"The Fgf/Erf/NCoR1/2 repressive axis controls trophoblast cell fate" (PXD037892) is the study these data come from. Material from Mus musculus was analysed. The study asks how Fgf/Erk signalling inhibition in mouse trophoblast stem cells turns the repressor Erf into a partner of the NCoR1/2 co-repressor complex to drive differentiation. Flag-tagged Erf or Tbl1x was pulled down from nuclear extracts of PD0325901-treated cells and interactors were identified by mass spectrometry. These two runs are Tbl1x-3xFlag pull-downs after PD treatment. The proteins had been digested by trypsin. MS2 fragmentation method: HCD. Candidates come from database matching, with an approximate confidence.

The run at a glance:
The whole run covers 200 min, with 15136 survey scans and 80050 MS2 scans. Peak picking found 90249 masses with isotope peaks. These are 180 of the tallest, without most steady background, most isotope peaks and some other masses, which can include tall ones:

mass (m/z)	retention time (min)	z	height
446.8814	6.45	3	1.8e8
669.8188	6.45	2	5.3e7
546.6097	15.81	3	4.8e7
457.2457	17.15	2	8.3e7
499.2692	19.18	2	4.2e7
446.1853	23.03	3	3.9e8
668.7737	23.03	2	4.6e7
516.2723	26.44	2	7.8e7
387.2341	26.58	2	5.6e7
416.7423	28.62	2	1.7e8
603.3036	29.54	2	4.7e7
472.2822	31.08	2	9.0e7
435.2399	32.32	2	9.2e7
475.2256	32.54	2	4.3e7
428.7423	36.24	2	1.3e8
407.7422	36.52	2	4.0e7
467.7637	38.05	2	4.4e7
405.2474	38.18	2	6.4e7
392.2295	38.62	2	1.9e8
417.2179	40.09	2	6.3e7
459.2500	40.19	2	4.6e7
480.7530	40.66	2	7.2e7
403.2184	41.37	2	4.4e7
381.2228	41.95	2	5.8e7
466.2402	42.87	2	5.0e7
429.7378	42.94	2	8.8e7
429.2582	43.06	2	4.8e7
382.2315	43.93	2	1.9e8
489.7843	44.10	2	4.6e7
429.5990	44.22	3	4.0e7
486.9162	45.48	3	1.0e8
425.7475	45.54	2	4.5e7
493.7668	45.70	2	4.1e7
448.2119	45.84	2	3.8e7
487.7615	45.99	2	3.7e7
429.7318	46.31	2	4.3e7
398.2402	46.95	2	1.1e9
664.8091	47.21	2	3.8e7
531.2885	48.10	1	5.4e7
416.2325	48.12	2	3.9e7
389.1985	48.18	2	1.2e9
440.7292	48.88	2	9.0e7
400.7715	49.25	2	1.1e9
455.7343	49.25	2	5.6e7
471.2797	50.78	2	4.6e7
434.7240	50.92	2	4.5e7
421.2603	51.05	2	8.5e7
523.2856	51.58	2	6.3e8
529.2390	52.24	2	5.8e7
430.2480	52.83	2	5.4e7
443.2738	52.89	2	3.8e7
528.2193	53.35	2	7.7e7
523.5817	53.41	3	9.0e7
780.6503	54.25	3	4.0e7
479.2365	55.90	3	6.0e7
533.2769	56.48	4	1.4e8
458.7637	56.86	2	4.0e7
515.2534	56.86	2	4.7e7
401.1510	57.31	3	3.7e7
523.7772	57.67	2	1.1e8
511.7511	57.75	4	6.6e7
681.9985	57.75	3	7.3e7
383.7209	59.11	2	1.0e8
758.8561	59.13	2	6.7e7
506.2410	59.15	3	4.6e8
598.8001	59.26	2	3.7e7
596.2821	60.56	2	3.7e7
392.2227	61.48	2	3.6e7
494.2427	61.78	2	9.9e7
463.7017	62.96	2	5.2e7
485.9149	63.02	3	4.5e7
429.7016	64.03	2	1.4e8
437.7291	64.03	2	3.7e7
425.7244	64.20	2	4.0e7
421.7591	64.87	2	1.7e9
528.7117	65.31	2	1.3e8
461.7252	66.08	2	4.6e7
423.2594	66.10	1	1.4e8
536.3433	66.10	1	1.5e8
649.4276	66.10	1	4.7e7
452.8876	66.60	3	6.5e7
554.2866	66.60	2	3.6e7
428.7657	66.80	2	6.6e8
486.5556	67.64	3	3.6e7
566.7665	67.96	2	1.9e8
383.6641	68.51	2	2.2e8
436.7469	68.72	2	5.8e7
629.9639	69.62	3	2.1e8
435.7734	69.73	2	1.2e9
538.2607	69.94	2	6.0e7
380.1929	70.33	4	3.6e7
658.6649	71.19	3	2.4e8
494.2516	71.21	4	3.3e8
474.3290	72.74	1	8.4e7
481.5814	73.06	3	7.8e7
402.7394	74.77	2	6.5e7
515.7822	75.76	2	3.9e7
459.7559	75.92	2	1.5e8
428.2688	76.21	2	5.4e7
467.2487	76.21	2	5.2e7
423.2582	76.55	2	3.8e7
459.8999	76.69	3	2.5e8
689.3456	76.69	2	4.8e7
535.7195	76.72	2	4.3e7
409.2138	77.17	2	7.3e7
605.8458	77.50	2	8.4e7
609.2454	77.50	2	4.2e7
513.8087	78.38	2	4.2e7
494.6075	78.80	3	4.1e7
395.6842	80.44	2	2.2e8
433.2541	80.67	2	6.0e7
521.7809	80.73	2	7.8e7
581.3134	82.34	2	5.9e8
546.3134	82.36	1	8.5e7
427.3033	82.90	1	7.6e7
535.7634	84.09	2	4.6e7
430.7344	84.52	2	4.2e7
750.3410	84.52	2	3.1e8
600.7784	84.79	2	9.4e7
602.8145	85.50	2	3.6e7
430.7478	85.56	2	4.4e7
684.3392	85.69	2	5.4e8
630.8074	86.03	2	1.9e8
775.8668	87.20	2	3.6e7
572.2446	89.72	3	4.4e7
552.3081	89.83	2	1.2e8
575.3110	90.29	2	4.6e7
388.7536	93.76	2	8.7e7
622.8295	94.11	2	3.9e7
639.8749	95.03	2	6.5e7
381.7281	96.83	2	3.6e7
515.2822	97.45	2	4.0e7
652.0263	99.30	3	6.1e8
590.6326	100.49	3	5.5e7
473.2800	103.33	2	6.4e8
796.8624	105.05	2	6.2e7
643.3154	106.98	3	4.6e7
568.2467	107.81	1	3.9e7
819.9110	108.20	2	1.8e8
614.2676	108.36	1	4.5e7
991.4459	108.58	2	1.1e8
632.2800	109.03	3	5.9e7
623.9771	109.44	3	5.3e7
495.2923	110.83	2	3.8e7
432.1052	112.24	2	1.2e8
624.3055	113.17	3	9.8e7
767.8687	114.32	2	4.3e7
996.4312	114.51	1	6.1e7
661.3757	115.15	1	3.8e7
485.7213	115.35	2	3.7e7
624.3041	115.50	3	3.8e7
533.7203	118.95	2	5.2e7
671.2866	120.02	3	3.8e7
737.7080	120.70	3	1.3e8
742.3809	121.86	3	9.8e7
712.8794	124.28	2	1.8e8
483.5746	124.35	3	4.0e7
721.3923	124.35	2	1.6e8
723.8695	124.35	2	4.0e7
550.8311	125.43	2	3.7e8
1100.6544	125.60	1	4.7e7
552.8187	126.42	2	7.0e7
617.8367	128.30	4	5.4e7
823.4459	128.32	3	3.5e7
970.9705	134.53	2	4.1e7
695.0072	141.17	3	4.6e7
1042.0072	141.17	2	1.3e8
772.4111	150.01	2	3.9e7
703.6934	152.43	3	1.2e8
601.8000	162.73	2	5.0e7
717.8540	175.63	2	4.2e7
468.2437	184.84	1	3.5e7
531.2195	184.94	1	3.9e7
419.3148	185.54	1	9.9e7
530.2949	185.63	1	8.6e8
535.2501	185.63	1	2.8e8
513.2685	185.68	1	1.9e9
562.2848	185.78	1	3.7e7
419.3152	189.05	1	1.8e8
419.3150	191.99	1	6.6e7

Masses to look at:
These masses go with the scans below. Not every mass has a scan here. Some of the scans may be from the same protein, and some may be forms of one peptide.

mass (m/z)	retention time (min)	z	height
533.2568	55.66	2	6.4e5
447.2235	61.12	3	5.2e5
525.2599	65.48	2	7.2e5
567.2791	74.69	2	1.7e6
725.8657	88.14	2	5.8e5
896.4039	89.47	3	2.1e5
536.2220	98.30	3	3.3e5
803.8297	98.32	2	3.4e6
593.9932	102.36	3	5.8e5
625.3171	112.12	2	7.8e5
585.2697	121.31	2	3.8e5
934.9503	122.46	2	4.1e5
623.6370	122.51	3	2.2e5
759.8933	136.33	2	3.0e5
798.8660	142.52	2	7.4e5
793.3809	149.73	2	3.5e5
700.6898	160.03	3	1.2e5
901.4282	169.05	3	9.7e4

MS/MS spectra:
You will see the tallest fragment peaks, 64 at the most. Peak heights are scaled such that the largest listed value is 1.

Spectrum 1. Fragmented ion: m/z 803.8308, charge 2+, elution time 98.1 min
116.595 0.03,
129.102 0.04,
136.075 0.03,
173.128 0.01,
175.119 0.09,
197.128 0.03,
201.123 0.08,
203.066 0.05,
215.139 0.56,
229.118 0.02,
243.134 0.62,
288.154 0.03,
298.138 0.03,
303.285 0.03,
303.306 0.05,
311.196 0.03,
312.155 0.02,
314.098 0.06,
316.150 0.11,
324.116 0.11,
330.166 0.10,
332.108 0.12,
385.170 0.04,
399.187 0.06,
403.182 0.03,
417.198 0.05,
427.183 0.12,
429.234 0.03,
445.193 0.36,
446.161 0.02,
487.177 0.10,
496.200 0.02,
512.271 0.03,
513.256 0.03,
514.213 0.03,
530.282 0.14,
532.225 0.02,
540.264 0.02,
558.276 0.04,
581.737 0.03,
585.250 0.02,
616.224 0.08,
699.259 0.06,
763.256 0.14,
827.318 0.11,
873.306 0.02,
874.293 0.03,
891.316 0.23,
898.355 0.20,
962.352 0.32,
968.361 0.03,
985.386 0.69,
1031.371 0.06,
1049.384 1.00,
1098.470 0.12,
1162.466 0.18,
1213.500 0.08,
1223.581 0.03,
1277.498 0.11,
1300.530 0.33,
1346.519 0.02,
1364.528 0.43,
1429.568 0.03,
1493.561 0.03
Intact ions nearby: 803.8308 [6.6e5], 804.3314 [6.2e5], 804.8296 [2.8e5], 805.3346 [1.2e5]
Peptide matches: {"LESDISAQM[+15.9949]EYC[+45.9877]R": 0.99}
Source protein: Fibrinogen beta chain (Fgb, Q8K0E8)
Annotation: immonium Y 136.075, IS-CO internal 173.128, y(1) 175.119, IS internal 201.123, SD internal 203.066, a(2) 215.139, DI internal 229.118, b(2) 243.134, SDI-H2O internal 298.138, b(3)-H2O 312.155, ESD-H2O internal 314.098, SDI internal 316.150, y(2) 324.116, b(3) 330.166, ESD internal 332.108, SDIS internal 403.182, a(4) 417.198, b(4)-H2O 427.183, b(4) 445.193, y(6)++ 446.161, y(3) 487.177, a(5) 530.282, b(5)-H2O 540.264, b(5) 558.276, y(9)++ 581.737, y(4) 616.224, y(5)-CH4SO 699.259, y(5) 763.256, y(6)-CH4SO 827.318, y(6)-H2O 873.306, y(6)-NH3 874.293, y(6) 891.316, y(7)-CH4SO 898.355, y(7) 962.352, y(8)-CH4SO 985.386, y(8)-H2O 1031.371, y(8) 1049.384, y(9)-CH4SO 1098.470, y(9) 1162.466, y(10)-CH4SO 1213.500, y(10) 1277.498, y(11)-CH4SO 1300.530, y(11)-H2O 1346.519, y(11) 1364.528, y(12)-CH4SO 1429.568, y(12) 1493.561

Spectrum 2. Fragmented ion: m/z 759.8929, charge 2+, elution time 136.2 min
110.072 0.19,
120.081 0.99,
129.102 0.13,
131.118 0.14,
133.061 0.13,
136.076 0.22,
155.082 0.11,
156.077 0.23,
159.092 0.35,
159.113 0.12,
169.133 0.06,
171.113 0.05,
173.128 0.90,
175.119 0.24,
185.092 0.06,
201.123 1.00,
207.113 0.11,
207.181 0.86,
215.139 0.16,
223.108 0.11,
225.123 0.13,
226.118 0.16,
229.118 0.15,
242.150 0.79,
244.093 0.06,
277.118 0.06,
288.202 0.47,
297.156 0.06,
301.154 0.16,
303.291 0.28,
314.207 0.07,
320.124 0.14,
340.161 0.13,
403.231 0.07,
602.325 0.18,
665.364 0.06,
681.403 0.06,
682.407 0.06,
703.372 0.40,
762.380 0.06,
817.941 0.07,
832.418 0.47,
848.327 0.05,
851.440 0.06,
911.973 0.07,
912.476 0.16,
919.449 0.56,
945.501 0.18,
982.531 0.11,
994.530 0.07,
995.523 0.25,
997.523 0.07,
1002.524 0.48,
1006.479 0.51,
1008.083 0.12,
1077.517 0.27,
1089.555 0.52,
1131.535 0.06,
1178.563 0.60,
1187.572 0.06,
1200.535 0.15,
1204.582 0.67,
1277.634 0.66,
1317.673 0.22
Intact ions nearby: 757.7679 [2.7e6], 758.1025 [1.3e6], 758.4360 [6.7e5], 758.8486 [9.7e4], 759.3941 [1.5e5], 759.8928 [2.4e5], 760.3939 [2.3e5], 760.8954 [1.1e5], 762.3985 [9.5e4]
Peptide matches: {"LQVTASPQSLC[+45.9877]GLR": 0.99}
Source protein: Murinoglobulin-1 (Mug1, P28665) (or a close relative)
Annotation: y(1) 175.119, b(2)-NH3 225.123, b(2) 242.150, y(2) 288.202, b(9) 912.476, y(8) 919.449, y(9) 1006.479, y(10) 1077.517, y(11) 1178.563, y(12) 1277.634
Looks chimeric with: SLLDSGLETAQDLR, 2+, precursor 759.39. Ions: b(2) 201.123, b(3) 314.207, y(3) 403.231, y(5) 602.325, y(6) 703.372, y(7) 832.418, y(8) 945.501, y(9) 1002.524, y(10) 1089.555, y(11) 1204.582

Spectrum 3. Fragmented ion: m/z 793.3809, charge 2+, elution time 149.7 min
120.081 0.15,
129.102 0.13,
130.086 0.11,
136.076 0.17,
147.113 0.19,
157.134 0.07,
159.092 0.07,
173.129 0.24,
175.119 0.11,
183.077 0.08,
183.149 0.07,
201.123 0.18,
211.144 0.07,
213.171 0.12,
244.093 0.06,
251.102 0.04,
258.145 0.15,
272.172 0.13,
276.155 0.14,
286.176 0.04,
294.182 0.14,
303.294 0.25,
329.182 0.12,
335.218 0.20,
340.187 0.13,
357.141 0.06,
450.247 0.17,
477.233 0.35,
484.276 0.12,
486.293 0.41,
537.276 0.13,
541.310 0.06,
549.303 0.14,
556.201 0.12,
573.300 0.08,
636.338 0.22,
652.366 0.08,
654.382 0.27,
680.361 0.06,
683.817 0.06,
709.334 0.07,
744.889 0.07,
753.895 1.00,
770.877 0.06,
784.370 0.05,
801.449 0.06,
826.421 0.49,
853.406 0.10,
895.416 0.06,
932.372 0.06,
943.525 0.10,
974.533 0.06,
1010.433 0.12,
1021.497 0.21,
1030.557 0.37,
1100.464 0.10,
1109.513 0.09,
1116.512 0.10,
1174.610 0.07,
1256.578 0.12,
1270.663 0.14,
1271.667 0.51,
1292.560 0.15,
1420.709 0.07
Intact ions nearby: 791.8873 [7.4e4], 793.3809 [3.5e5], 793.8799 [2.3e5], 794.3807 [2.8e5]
Peptide matches: {"TMDYLVTQIMDQK": 0.60}
Source protein: Germinal-center associated nuclear protein (Mcm3ap, Q9WUU9), if the peptide is right
Annotation: y(1)-H2O 129.102, y(1)-NH3 130.086, immonium Y 136.076, y(1) 147.113, y(2)-NH3 258.145, precursor-H2O++ 784.370

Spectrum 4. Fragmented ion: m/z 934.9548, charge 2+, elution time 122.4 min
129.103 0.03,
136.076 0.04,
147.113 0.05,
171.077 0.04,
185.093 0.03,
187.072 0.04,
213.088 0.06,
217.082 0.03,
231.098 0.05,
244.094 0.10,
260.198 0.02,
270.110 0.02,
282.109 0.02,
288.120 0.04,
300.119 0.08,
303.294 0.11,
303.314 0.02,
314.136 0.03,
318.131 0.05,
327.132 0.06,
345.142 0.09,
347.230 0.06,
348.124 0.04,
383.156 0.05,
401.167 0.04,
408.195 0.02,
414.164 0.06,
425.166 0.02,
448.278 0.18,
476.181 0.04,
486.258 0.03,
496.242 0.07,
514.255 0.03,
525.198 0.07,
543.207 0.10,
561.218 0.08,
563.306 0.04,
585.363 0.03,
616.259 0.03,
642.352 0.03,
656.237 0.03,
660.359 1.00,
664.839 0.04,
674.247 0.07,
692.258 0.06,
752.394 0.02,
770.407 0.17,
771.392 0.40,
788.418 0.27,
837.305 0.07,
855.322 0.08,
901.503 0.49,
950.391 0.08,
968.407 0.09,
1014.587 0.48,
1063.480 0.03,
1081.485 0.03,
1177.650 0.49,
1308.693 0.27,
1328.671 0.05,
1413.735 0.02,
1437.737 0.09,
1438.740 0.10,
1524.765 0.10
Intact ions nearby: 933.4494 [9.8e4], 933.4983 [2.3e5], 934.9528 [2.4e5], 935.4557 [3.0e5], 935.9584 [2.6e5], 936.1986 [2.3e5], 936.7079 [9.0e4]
Peptide matches: {"GGETSEMYLIQPDTSIK": 0.99}
Source protein: Fibrinogen beta chain (Fgb, Q8K0E8)
Annotation: y(1)-H2O 129.103, immonium Y 136.076, y(1) 147.113, PD-CO internal 185.093, GE internal 187.072, PD internal 213.088, SE internal 217.082, ET internal 231.098, b(3) 244.094, y(2) 260.198, GET-H2O internal 270.110, GET internal 288.120, ETS-H2O internal 300.119, PDT internal 314.136, ETS internal 318.131, b(4)-H2O 327.132, b(4) 345.142, y(3) 347.230, SEM internal 348.124, PDTS internal 401.167, MYL internal 408.195, b(5)-H2O 414.164, y(4) 448.278, PDTSI internal 514.255, b(6)-H2O 543.207, b(6) 561.218, y(5) 563.306, y(6)-H2O 642.352, y(6) 660.359, b(7)-H2O 674.247, b(7) 692.258, y(7)-H2O 770.407, y(7)-NH3 771.392, y(7) 788.418, b(8)-H2O 837.305, b(8) 855.322, y(8) 901.503, b(9)-H2O 950.391, b(9) 968.407, y(9) 1014.587, b(10)-H2O 1063.480, b(10) 1081.485, y(10) 1177.650, y(11) 1308.693, y(12) 1437.737, y(12) isotope 1438.740, y(13) 1524.765

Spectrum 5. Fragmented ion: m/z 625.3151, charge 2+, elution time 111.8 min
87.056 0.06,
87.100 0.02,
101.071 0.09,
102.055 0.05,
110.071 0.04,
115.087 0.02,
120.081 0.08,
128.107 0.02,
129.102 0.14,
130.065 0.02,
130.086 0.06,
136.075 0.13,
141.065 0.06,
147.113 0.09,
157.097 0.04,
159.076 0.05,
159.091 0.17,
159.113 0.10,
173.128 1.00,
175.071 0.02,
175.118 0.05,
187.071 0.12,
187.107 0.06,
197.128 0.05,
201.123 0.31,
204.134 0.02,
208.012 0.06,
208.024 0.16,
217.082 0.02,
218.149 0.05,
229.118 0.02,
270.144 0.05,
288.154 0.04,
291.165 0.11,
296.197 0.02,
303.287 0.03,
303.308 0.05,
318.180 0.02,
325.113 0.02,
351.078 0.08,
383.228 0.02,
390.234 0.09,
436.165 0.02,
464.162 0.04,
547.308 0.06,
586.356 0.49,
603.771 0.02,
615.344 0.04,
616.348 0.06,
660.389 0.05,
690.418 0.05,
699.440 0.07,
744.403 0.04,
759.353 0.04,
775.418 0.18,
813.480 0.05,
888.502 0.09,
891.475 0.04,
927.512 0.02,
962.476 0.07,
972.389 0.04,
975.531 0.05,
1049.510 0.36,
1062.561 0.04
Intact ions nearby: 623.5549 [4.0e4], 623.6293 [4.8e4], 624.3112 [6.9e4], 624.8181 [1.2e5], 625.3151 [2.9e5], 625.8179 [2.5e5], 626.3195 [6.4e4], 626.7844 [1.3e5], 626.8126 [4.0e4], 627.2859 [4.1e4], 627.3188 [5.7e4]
Peptide matches: {"TVSC[+45.9877]NIPVVSGK": 0.99}
Source protein: Fibrinogen beta chain (Fgb, Q8K0E8)
Annotation: immonium N 87.056, y(1)-H2O 129.102, y(1)-NH3 130.086, y(1) 147.113, a(2) 173.128, y(2)-NH3 187.107, PV internal 197.128, b(2) 201.123, y(2) 204.134, b(3)-H2O 270.144, b(3) 288.154, y(3) 291.165, PVV internal 296.197, SC[+45.9877]N internal 351.078, PVVS internal 383.228, y(4) 390.234, SC[+45.9877]NI internal 464.162, y(6) 586.356, y(7) 699.440, y(8) 813.480, y(9) 962.476, y(10) 1049.510

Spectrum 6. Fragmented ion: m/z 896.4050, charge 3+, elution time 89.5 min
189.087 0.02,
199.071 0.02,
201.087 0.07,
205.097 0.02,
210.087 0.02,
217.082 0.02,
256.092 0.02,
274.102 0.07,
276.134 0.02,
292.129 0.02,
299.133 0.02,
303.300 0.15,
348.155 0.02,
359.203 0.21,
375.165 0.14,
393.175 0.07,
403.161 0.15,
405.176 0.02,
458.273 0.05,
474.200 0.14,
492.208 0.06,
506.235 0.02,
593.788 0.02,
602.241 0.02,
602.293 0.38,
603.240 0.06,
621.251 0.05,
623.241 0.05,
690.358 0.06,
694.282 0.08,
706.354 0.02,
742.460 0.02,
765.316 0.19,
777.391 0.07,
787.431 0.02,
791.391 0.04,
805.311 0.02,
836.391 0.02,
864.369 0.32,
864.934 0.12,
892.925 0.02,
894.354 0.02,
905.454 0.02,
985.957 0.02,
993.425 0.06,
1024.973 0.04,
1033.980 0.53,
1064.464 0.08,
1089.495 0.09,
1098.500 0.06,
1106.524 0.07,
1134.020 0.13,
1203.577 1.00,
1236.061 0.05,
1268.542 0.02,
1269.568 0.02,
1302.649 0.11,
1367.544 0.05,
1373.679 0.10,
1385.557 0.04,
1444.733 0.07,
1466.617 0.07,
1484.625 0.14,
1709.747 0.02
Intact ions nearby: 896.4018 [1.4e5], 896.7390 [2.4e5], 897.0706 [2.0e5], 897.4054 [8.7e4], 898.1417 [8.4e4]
Peptide matches: {"ESGFAEPGESDHAAVPGGSQSTMVPSR": 0.99}
Source protein: Germinal-center associated nuclear protein (Mcm3ap, Q9WUU9)
Annotation: a(2) 189.087, b(2)-H2O 199.071, AE internal 201.087, GF internal 205.097, b(2) 217.082, b(3)-H2O 256.092, b(3) 274.102, GFA internal 276.134, SGF internal 292.129, PGGS internal 299.133, FAE internal 348.155, y(3) 359.203, b(4)-H2O 403.161, GFAE internal 405.176, y(4) 458.273, b(5)-H2O 474.200, b(5) 492.208, y(12)++ 602.293, b(6)-H2O 603.240, b(6) 621.251, PGESDH internal 623.241, y(6) 690.358, y(7) 777.391, y(16)++ 791.391, y(8) 905.454, y(21)-H2O++ 1024.973, y(21)++ 1033.980, y(11)-NH3 1089.495, y(22)++ 1098.500, y(11) 1106.524, y(23)++ 1134.020, y(12) 1203.577, y(25)++ 1236.061, y(13) 1302.649, b(14)-H2O 1367.544, y(14) 1373.679, b(14) 1385.557, b(15)-H2O 1466.617, b(15) 1484.625

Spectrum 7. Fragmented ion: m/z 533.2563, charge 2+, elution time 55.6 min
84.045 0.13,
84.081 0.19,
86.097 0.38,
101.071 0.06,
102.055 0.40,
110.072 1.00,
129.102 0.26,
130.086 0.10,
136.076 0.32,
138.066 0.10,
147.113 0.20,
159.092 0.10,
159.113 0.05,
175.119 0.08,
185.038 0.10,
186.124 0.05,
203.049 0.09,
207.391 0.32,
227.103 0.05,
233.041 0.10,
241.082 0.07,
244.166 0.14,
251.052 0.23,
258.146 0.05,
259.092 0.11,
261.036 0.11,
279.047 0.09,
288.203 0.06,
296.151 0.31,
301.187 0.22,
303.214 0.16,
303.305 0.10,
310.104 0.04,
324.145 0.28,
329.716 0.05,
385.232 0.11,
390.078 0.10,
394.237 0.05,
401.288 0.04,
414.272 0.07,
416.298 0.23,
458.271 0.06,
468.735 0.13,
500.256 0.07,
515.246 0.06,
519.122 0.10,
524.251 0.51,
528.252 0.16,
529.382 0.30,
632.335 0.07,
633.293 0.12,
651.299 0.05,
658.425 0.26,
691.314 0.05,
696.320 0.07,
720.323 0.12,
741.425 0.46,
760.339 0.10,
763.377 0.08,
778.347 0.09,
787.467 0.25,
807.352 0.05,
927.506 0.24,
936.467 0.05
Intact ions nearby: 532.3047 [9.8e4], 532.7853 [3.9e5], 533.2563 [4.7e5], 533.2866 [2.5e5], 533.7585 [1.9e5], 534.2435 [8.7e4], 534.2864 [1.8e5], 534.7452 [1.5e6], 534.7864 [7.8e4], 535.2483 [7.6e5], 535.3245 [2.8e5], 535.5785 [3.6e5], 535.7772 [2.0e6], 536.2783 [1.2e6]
Peptide matches: {"EC[+45.9877]EEIIRK": 0.99}
Source protein: Fibrinogen beta chain (Fgb, Q8K0E8)
Annotation: immonium E-H2O 84.045, immonium K-NH3 84.081, immonium L/I 86.097, a(1) 102.055, y(1)-H2O 129.102, y(1)-NH3 130.086, y(1) 147.113, a(2) 251.052, b(2)-H2O 261.036, b(2) 279.047, y(2) 303.214, y(5)++ 329.716, y(6)-H2O++ 385.232, b(3)-H2O 390.078, y(6)++ 394.237, y(3) 416.298, y(7)++ 468.735, b(4)-H2O 519.122, precursor-H2O++ 524.251, y(4) 529.382, y(5) 658.425, y(6) 787.467, y(7) 936.467

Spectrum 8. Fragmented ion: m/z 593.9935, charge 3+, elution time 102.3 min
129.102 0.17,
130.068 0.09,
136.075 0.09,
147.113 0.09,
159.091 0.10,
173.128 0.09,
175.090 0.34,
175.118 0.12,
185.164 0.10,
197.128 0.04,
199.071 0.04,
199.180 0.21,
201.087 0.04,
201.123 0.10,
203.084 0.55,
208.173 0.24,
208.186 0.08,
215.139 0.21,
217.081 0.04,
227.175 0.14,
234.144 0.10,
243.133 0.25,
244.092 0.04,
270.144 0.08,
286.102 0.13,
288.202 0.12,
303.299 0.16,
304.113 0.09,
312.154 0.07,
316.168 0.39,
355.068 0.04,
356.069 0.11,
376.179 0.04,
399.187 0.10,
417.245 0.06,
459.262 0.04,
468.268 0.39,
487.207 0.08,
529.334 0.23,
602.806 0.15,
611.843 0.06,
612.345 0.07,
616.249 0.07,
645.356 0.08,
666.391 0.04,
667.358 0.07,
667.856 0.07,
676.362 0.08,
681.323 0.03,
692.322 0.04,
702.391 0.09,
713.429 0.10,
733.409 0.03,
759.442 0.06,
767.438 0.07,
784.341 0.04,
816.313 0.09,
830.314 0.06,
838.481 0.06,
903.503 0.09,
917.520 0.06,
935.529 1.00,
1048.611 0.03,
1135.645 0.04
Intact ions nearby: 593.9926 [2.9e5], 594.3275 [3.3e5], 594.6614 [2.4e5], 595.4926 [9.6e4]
Peptide matches: {"MALLESSLPATHPVVSK": 0.99}
Source protein: Murinoglobulin-1 (Mug1, P28665)
Annotation: y(1)-H2O 129.102, y(1) 147.113, SL-CO internal 173.128, a(2) 175.090, PV internal 197.128, ES-H2O internal 199.071, LL-CO internal 199.180, SL internal 201.123, b(2) 203.084, LE-CO internal 215.139, ES internal 217.081, LL internal 227.175, y(2) 234.144, LE internal 243.133, PAT internal 270.144, ESS-H2O internal 286.102, ESS internal 304.113, b(3) 316.168, y(9)-H2O++ 459.262, y(9)++ 468.268, y(5) 529.334, y(12)++ 611.843, y(12)++ isotope 612.345, y(6) 666.391, y(13)-H2O++ 667.358, y(13)-NH3++ 667.856, y(13)++ 676.362, y(7) 767.438, y(8) 838.481, y(9)-H2O 917.520, y(9) 935.529, y(10) 1048.611, y(11) 1135.645

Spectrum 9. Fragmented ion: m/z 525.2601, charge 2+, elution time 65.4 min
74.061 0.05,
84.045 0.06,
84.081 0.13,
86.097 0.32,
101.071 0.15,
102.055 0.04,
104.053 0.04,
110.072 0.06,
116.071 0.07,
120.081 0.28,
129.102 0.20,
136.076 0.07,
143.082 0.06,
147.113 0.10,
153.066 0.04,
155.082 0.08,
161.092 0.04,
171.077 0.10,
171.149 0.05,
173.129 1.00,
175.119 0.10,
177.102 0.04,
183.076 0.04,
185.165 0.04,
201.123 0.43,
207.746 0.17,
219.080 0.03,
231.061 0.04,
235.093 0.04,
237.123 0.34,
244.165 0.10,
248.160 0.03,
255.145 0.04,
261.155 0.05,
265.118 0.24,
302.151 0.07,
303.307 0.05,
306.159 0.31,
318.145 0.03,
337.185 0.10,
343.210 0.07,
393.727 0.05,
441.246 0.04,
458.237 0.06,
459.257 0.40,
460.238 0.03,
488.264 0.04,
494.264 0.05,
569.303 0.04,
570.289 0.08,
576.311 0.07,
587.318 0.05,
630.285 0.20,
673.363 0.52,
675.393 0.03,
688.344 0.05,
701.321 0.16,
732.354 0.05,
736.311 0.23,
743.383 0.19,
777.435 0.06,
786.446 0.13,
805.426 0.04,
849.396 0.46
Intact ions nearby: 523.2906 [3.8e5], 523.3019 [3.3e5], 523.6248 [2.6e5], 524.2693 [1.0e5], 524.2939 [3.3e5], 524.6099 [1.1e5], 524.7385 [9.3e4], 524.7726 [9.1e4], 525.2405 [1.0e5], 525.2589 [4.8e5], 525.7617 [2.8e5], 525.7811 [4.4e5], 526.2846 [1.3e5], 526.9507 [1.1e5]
Peptide matches: {"TVLC[+45.9877]QPTGGK": 0.99}
Source protein: Small ribosomal subunit protein eS27-like (Rps27l, Q6ZWY3) (or a close relative)
Annotation: a(1) 74.061, immonium Q-NH3 84.045, immonium K-NH3 84.081, immonium L/I 86.097, immonium Q 101.071, y(1)-H2O 129.102, y(1) 147.113, a(2) 173.129, b(2) 201.123, y(3) 261.155, y(5)-H2O 441.246, y(5) 459.257, y(6)-H2O 569.303, y(6)-NH3 570.289, y(6) 587.318, y(7) 736.311, y(8) 849.396

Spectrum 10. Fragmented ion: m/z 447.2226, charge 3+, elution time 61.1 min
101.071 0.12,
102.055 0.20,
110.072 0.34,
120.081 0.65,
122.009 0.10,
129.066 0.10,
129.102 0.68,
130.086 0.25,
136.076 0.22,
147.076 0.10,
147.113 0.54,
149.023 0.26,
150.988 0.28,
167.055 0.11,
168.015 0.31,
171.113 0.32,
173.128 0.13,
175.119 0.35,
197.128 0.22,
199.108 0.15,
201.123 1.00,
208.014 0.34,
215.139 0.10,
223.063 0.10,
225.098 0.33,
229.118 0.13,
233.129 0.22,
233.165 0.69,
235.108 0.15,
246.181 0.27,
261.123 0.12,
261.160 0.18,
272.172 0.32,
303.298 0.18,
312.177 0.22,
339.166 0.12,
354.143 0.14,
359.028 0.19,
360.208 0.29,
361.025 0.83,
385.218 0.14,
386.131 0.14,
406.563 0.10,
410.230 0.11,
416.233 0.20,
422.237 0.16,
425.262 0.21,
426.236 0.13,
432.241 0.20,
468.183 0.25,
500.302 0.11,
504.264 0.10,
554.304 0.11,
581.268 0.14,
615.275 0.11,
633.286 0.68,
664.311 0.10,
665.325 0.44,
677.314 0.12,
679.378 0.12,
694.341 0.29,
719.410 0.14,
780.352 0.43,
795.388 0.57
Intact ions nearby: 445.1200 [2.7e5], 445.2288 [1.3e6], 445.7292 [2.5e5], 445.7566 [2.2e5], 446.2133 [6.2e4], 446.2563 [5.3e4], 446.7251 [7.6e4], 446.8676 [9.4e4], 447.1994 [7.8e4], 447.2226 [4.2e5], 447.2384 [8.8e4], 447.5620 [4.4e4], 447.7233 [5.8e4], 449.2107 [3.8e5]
Peptide matches: unassigned

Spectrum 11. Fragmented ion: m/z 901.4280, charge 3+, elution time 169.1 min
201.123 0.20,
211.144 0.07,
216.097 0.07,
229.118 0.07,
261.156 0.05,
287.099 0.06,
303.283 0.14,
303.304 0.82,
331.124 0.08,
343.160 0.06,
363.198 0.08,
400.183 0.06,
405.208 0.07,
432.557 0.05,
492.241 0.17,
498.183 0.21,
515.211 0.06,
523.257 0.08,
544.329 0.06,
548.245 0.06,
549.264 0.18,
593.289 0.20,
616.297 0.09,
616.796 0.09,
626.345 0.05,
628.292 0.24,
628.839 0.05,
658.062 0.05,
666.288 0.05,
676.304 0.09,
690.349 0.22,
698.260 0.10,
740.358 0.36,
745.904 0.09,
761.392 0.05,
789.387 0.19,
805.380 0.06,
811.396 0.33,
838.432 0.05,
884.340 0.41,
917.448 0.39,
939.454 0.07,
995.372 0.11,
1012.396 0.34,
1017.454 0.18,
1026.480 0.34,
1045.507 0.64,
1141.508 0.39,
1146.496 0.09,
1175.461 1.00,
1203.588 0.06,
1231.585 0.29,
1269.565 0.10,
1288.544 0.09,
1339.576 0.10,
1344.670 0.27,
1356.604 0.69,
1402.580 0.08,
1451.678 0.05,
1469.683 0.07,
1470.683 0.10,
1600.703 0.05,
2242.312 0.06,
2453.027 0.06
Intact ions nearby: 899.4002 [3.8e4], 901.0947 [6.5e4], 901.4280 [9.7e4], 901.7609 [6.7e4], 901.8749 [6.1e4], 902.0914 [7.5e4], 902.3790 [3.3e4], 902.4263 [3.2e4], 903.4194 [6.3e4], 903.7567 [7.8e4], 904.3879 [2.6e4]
Peptide matches: {"RFEDQLQQWLSQDSQAFTESTR as its M+2 isotope": 0.99}
Source protein: Germinal-center associated nuclear protein (Mcm3ap, Q9WUU9)
Annotation: LS internal 201.123, SQ internal 216.097, SQD internal 331.124, y(3) 363.198, y(4) 492.241, b(8)++ 523.257, b(4) 548.245, y(5) 593.289, b(9)++ 616.297, b(9)++ isotope 616.796, b(5) 676.304, y(6) 740.358, a(6) 761.392, b(6) 789.387, y(7) 811.396, b(7) 917.448, y(8) 939.454, y(9) 1026.480, b(8) 1045.507, y(10) 1141.508, a(9) 1203.588, b(9) 1231.585, y(11) 1269.565, y(12)-NH3 1339.576, b(10) 1344.670, y(12) 1356.604, y(13)-H2O 1451.678, y(13) 1469.683, y(13) isotope 1470.683

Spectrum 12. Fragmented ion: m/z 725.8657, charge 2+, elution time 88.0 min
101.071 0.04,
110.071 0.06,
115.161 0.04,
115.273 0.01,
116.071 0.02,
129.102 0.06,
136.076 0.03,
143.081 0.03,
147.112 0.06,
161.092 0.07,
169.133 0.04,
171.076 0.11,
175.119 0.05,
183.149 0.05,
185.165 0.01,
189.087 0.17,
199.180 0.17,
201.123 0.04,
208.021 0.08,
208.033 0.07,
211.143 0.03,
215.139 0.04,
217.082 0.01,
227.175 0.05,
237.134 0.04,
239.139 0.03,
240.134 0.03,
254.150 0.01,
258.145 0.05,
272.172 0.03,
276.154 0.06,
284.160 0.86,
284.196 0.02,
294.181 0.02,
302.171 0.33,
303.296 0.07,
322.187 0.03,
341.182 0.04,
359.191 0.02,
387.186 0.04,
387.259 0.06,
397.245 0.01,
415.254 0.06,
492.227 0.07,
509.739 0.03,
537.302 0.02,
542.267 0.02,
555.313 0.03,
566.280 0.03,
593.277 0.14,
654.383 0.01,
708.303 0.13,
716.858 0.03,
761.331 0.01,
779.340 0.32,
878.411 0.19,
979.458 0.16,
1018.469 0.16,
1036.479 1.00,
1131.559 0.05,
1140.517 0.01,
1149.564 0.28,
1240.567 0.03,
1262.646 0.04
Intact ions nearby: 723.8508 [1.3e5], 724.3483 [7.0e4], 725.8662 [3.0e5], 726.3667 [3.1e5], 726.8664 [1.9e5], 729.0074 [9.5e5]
Peptide matches: {"STLIGTVADTSEEK": 0.99}
Source protein: Germinal-center associated nuclear protein (Mcm3ap, Q9WUU9)
Annotation: y(1)-H2O 129.102, y(1) 147.112, a(2) 161.092, b(2)-H2O 171.076, b(2) 189.087, LI-CO internal 199.180, TV internal 201.123, TL internal 215.139, DT internal 217.082, LI internal 227.175, y(2)-H2O 258.145, y(2) 276.154, b(3)-H2O 284.160, LIG internal 284.196, b(3) 302.171, y(3)-H2O 387.186, a(4) 387.259, b(4)-H2O 397.245, b(4) 415.254, y(4) 492.227, y(10)-H2O++ 509.739, b(6)-H2O 555.313, y(11)-H2O++ 566.280, y(5) 593.277, b(7)-H2O 654.383, y(6) 708.303, precursor-H2O++ 716.858, y(7)-H2O 761.331, y(7) 779.340, y(8) 878.411, y(9) 979.458, y(10)-H2O 1018.469, y(10) 1036.479, y(11)-H2O 1131.559, y(11) 1149.564, y(12) 1262.646

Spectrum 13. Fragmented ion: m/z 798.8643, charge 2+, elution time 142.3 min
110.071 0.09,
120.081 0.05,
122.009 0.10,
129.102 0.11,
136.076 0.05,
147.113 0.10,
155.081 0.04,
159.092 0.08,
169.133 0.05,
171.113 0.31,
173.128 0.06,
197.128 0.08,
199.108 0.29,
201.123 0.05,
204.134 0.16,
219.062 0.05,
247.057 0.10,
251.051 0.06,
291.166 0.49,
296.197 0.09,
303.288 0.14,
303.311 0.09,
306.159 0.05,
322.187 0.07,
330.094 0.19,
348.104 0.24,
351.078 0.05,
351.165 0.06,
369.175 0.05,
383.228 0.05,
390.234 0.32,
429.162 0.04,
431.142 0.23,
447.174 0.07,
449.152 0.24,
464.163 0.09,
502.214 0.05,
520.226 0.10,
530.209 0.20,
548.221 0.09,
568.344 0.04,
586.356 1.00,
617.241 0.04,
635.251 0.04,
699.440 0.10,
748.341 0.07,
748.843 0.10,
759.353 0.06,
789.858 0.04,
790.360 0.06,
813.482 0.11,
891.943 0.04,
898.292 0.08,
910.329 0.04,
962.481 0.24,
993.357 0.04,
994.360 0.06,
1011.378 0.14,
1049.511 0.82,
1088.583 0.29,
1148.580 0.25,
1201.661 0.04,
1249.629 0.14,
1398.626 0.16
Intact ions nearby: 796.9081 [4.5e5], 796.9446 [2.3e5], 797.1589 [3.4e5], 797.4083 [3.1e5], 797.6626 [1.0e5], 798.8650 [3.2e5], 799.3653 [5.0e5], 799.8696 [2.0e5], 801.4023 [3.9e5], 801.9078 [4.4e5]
Relative to scan 5, this peptide measures about 347.10 Da heavier. Shared peaks include scan 5's y(2), y(3), y(4), y(6), y(7), y(8), y(9) and y(10). Shifted by that mass: scan 5's b(2) to 548.221 (b(5) here), b(3) to 635.251 (b(6) here).
Peptide matches: {"TPC[+45.9877]TVSC[+45.9877]NIPVVSGK": 0.99}
Source protein: Fibrinogen beta chain (Fgb, Q8K0E8)
Annotation: y(1)-H2O 129.102, y(1) 147.113, PV-CO internal 169.133, a(2) 171.113, TV-CO internal 173.128, PV internal 197.128, b(2) 199.108, TV internal 201.123, y(2) 204.134, PC[+45.9877]-CO internal 219.062, PC[+45.9877] internal 247.057, C[+45.9877]T internal 251.051, y(3) 291.166, PVV internal 296.197, b(3)-H2O 330.094, b(3) 348.104, SC[+45.9877]N internal 351.078, PVVS internal 383.228, y(4) 390.234, b(4)-H2O 431.142, PC[+45.9877]TV internal 447.174, b(4) 449.152, SC[+45.9877]NI internal 464.163, a(5) 520.226, b(5)-H2O 530.209, b(5) 548.221, y(6)-H2O 568.344, y(6) 586.356, b(6)-H2O 617.241, b(6) 635.251, y(7) 699.440, y(14)++ 748.341, y(14)++ isotope 748.843, precursor-H2O++ 789.858, precursor-NH3++ 790.360, y(8) 813.482, b(8) 898.292, y(9) 962.481, b(9)-H2O 993.357, b(9) 1011.378, y(10) 1049.511, y(11) 1148.580, y(12) 1249.629, y(13) 1398.626

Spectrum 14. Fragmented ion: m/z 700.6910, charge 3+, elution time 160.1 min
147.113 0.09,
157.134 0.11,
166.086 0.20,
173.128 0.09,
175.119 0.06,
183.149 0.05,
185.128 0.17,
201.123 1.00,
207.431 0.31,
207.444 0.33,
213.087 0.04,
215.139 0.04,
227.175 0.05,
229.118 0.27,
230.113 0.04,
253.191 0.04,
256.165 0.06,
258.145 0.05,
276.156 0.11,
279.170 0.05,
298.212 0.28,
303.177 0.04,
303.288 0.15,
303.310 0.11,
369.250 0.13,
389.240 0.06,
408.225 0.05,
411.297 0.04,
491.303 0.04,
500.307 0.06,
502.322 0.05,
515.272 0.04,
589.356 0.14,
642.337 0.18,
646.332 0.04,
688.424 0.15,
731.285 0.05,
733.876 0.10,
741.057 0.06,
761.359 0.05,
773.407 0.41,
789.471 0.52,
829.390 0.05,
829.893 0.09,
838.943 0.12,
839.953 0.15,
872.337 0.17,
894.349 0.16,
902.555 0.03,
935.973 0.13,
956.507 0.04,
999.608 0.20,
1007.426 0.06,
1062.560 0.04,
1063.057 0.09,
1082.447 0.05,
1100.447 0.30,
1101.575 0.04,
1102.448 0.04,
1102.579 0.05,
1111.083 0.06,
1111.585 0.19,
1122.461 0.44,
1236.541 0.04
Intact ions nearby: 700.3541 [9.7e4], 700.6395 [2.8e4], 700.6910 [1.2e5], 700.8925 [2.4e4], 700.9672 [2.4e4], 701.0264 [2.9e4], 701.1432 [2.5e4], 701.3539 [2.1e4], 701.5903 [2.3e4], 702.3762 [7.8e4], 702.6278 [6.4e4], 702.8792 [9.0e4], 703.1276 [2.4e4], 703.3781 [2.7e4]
Peptide matches: {"DITQQHLC[+45.9877]DPLTVSLIEK as its M+1 isotope": 0.98}
Source protein: Germinal-center associated nuclear protein (Mcm3ap, Q9WUU9)
Annotation: y(1) 147.113, a(2) 201.123, b(2) 229.118, y(2)-H2O 258.145, y(2) 276.156, y(3) 389.240, y(9)-H2O++ 491.303, y(9)++ 500.307, y(4) 502.322, y(5) 589.356, y(6) 688.424, y(7) 789.471, y(8) 902.555, y(16)++ 935.973, y(9) 999.608, b(9)-H2O 1082.447, b(9) 1100.447

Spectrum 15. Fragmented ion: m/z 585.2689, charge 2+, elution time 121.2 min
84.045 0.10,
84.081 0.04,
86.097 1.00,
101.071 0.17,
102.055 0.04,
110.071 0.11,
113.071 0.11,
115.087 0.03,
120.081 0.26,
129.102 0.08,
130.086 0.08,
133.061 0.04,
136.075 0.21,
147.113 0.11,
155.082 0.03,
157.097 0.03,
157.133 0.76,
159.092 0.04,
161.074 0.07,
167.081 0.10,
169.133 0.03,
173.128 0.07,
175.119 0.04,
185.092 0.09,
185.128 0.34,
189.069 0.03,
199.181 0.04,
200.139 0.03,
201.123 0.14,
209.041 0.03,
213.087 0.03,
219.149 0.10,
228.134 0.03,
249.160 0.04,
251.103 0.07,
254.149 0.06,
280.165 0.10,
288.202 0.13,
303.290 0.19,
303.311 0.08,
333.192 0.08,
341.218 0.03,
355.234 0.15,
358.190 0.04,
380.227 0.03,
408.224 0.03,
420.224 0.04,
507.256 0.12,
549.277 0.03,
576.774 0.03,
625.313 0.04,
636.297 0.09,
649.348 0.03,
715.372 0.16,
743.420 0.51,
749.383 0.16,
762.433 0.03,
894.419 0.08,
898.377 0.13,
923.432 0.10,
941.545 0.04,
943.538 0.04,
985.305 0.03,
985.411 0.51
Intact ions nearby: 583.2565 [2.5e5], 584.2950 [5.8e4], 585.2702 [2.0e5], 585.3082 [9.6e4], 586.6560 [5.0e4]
Peptide matches: {"ALSC[+45.9877]LESSWK": 0.99}
Source protein: Murinoglobulin-1 (Mug1, P28665) (or a close relative)
Annotation: immonium E-H2O 84.045, immonium K-NH3 84.081, immonium L/I 86.097, immonium E 102.055, y(1)-H2O 129.102, y(1)-NH3 130.086, y(1) 147.113, a(2) 157.133, immonium W 159.092, LS-CO internal 173.128, b(2) 185.128, LS internal 201.123, b(3)-H2O 254.149, y(2) 333.192, y(3) 420.224, y(4) 507.256, y(5) 636.297, y(6) 749.383, y(7) 898.377, y(8) 985.411

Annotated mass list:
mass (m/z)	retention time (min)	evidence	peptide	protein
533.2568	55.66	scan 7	EC[+45.9877]EEIIRK	Fgb
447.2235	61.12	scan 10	unknown	-
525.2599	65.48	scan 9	TVLC[+45.9877]QPTGGK	Rps27l (or a close relative)
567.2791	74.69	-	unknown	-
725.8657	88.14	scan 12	STLIGTVADTSEEK	Mcm3ap
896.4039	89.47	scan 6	ESGFAEPGESDHAAVPGGSQSTMVPSR	Mcm3ap
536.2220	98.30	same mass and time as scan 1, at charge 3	LESDISAQM[+15.9949]EYC[+45.9877]R	Fgb
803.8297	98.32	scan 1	LESDISAQM[+15.9949]EYC[+45.9877]R	Fgb
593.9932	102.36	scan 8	MALLESSLPATHPVVSK	Mug1
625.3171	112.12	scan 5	TVSC[+45.9877]NIPVVSGK	Fgb
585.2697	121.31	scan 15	ALSC[+45.9877]LESSWK	Mug1 (or a close relative)
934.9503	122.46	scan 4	GGETSEMYLIQPDTSIK	Fgb
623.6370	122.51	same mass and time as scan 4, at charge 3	GGETSEMYLIQPDTSIK	Fgb
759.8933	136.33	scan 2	LQVTASPQSLC[+45.9877]GLR	Mug1 (or a close relative)
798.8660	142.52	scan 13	TPC[+45.9877]TVSC[+45.9877]NIPVVSGK	Fgb
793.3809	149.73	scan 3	TMDYLVTQIMDQK (uncertain)	Mcm3ap, if the peptide is right
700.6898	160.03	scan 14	DITQQHLC[+45.9877]DPLTVSLIEK as its M+1 isotope	Mcm3ap
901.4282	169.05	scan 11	RFEDQLQQWLSQDSQAFTESTR as its M+2 isotope	Mcm3ap

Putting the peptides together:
- Scans 1, 4, 5, 7 and 13: 5 peptides of Fibrinogen beta chain (Fgb, Q8K0E8). These scans cover residues 202-254 of its 481 residues.
- Scans 2, 8 and 15: 3 peptides of Murinoglobulin-1 (Mug1, P28665). These scans cover residues 577-590 and 1109-1135 of its 1476 residues. 2 of the peptides could also come from a close relative.
- Scans 6, 11, 12 and 14: 4 peptides of Germinal-center associated nuclear protein (Mcm3ap, Q9WUU9). These scans cover residues 357-383, 586-599, 726-743 and 1869-1890 of its 1971 residues. Scan 3 may belong here too.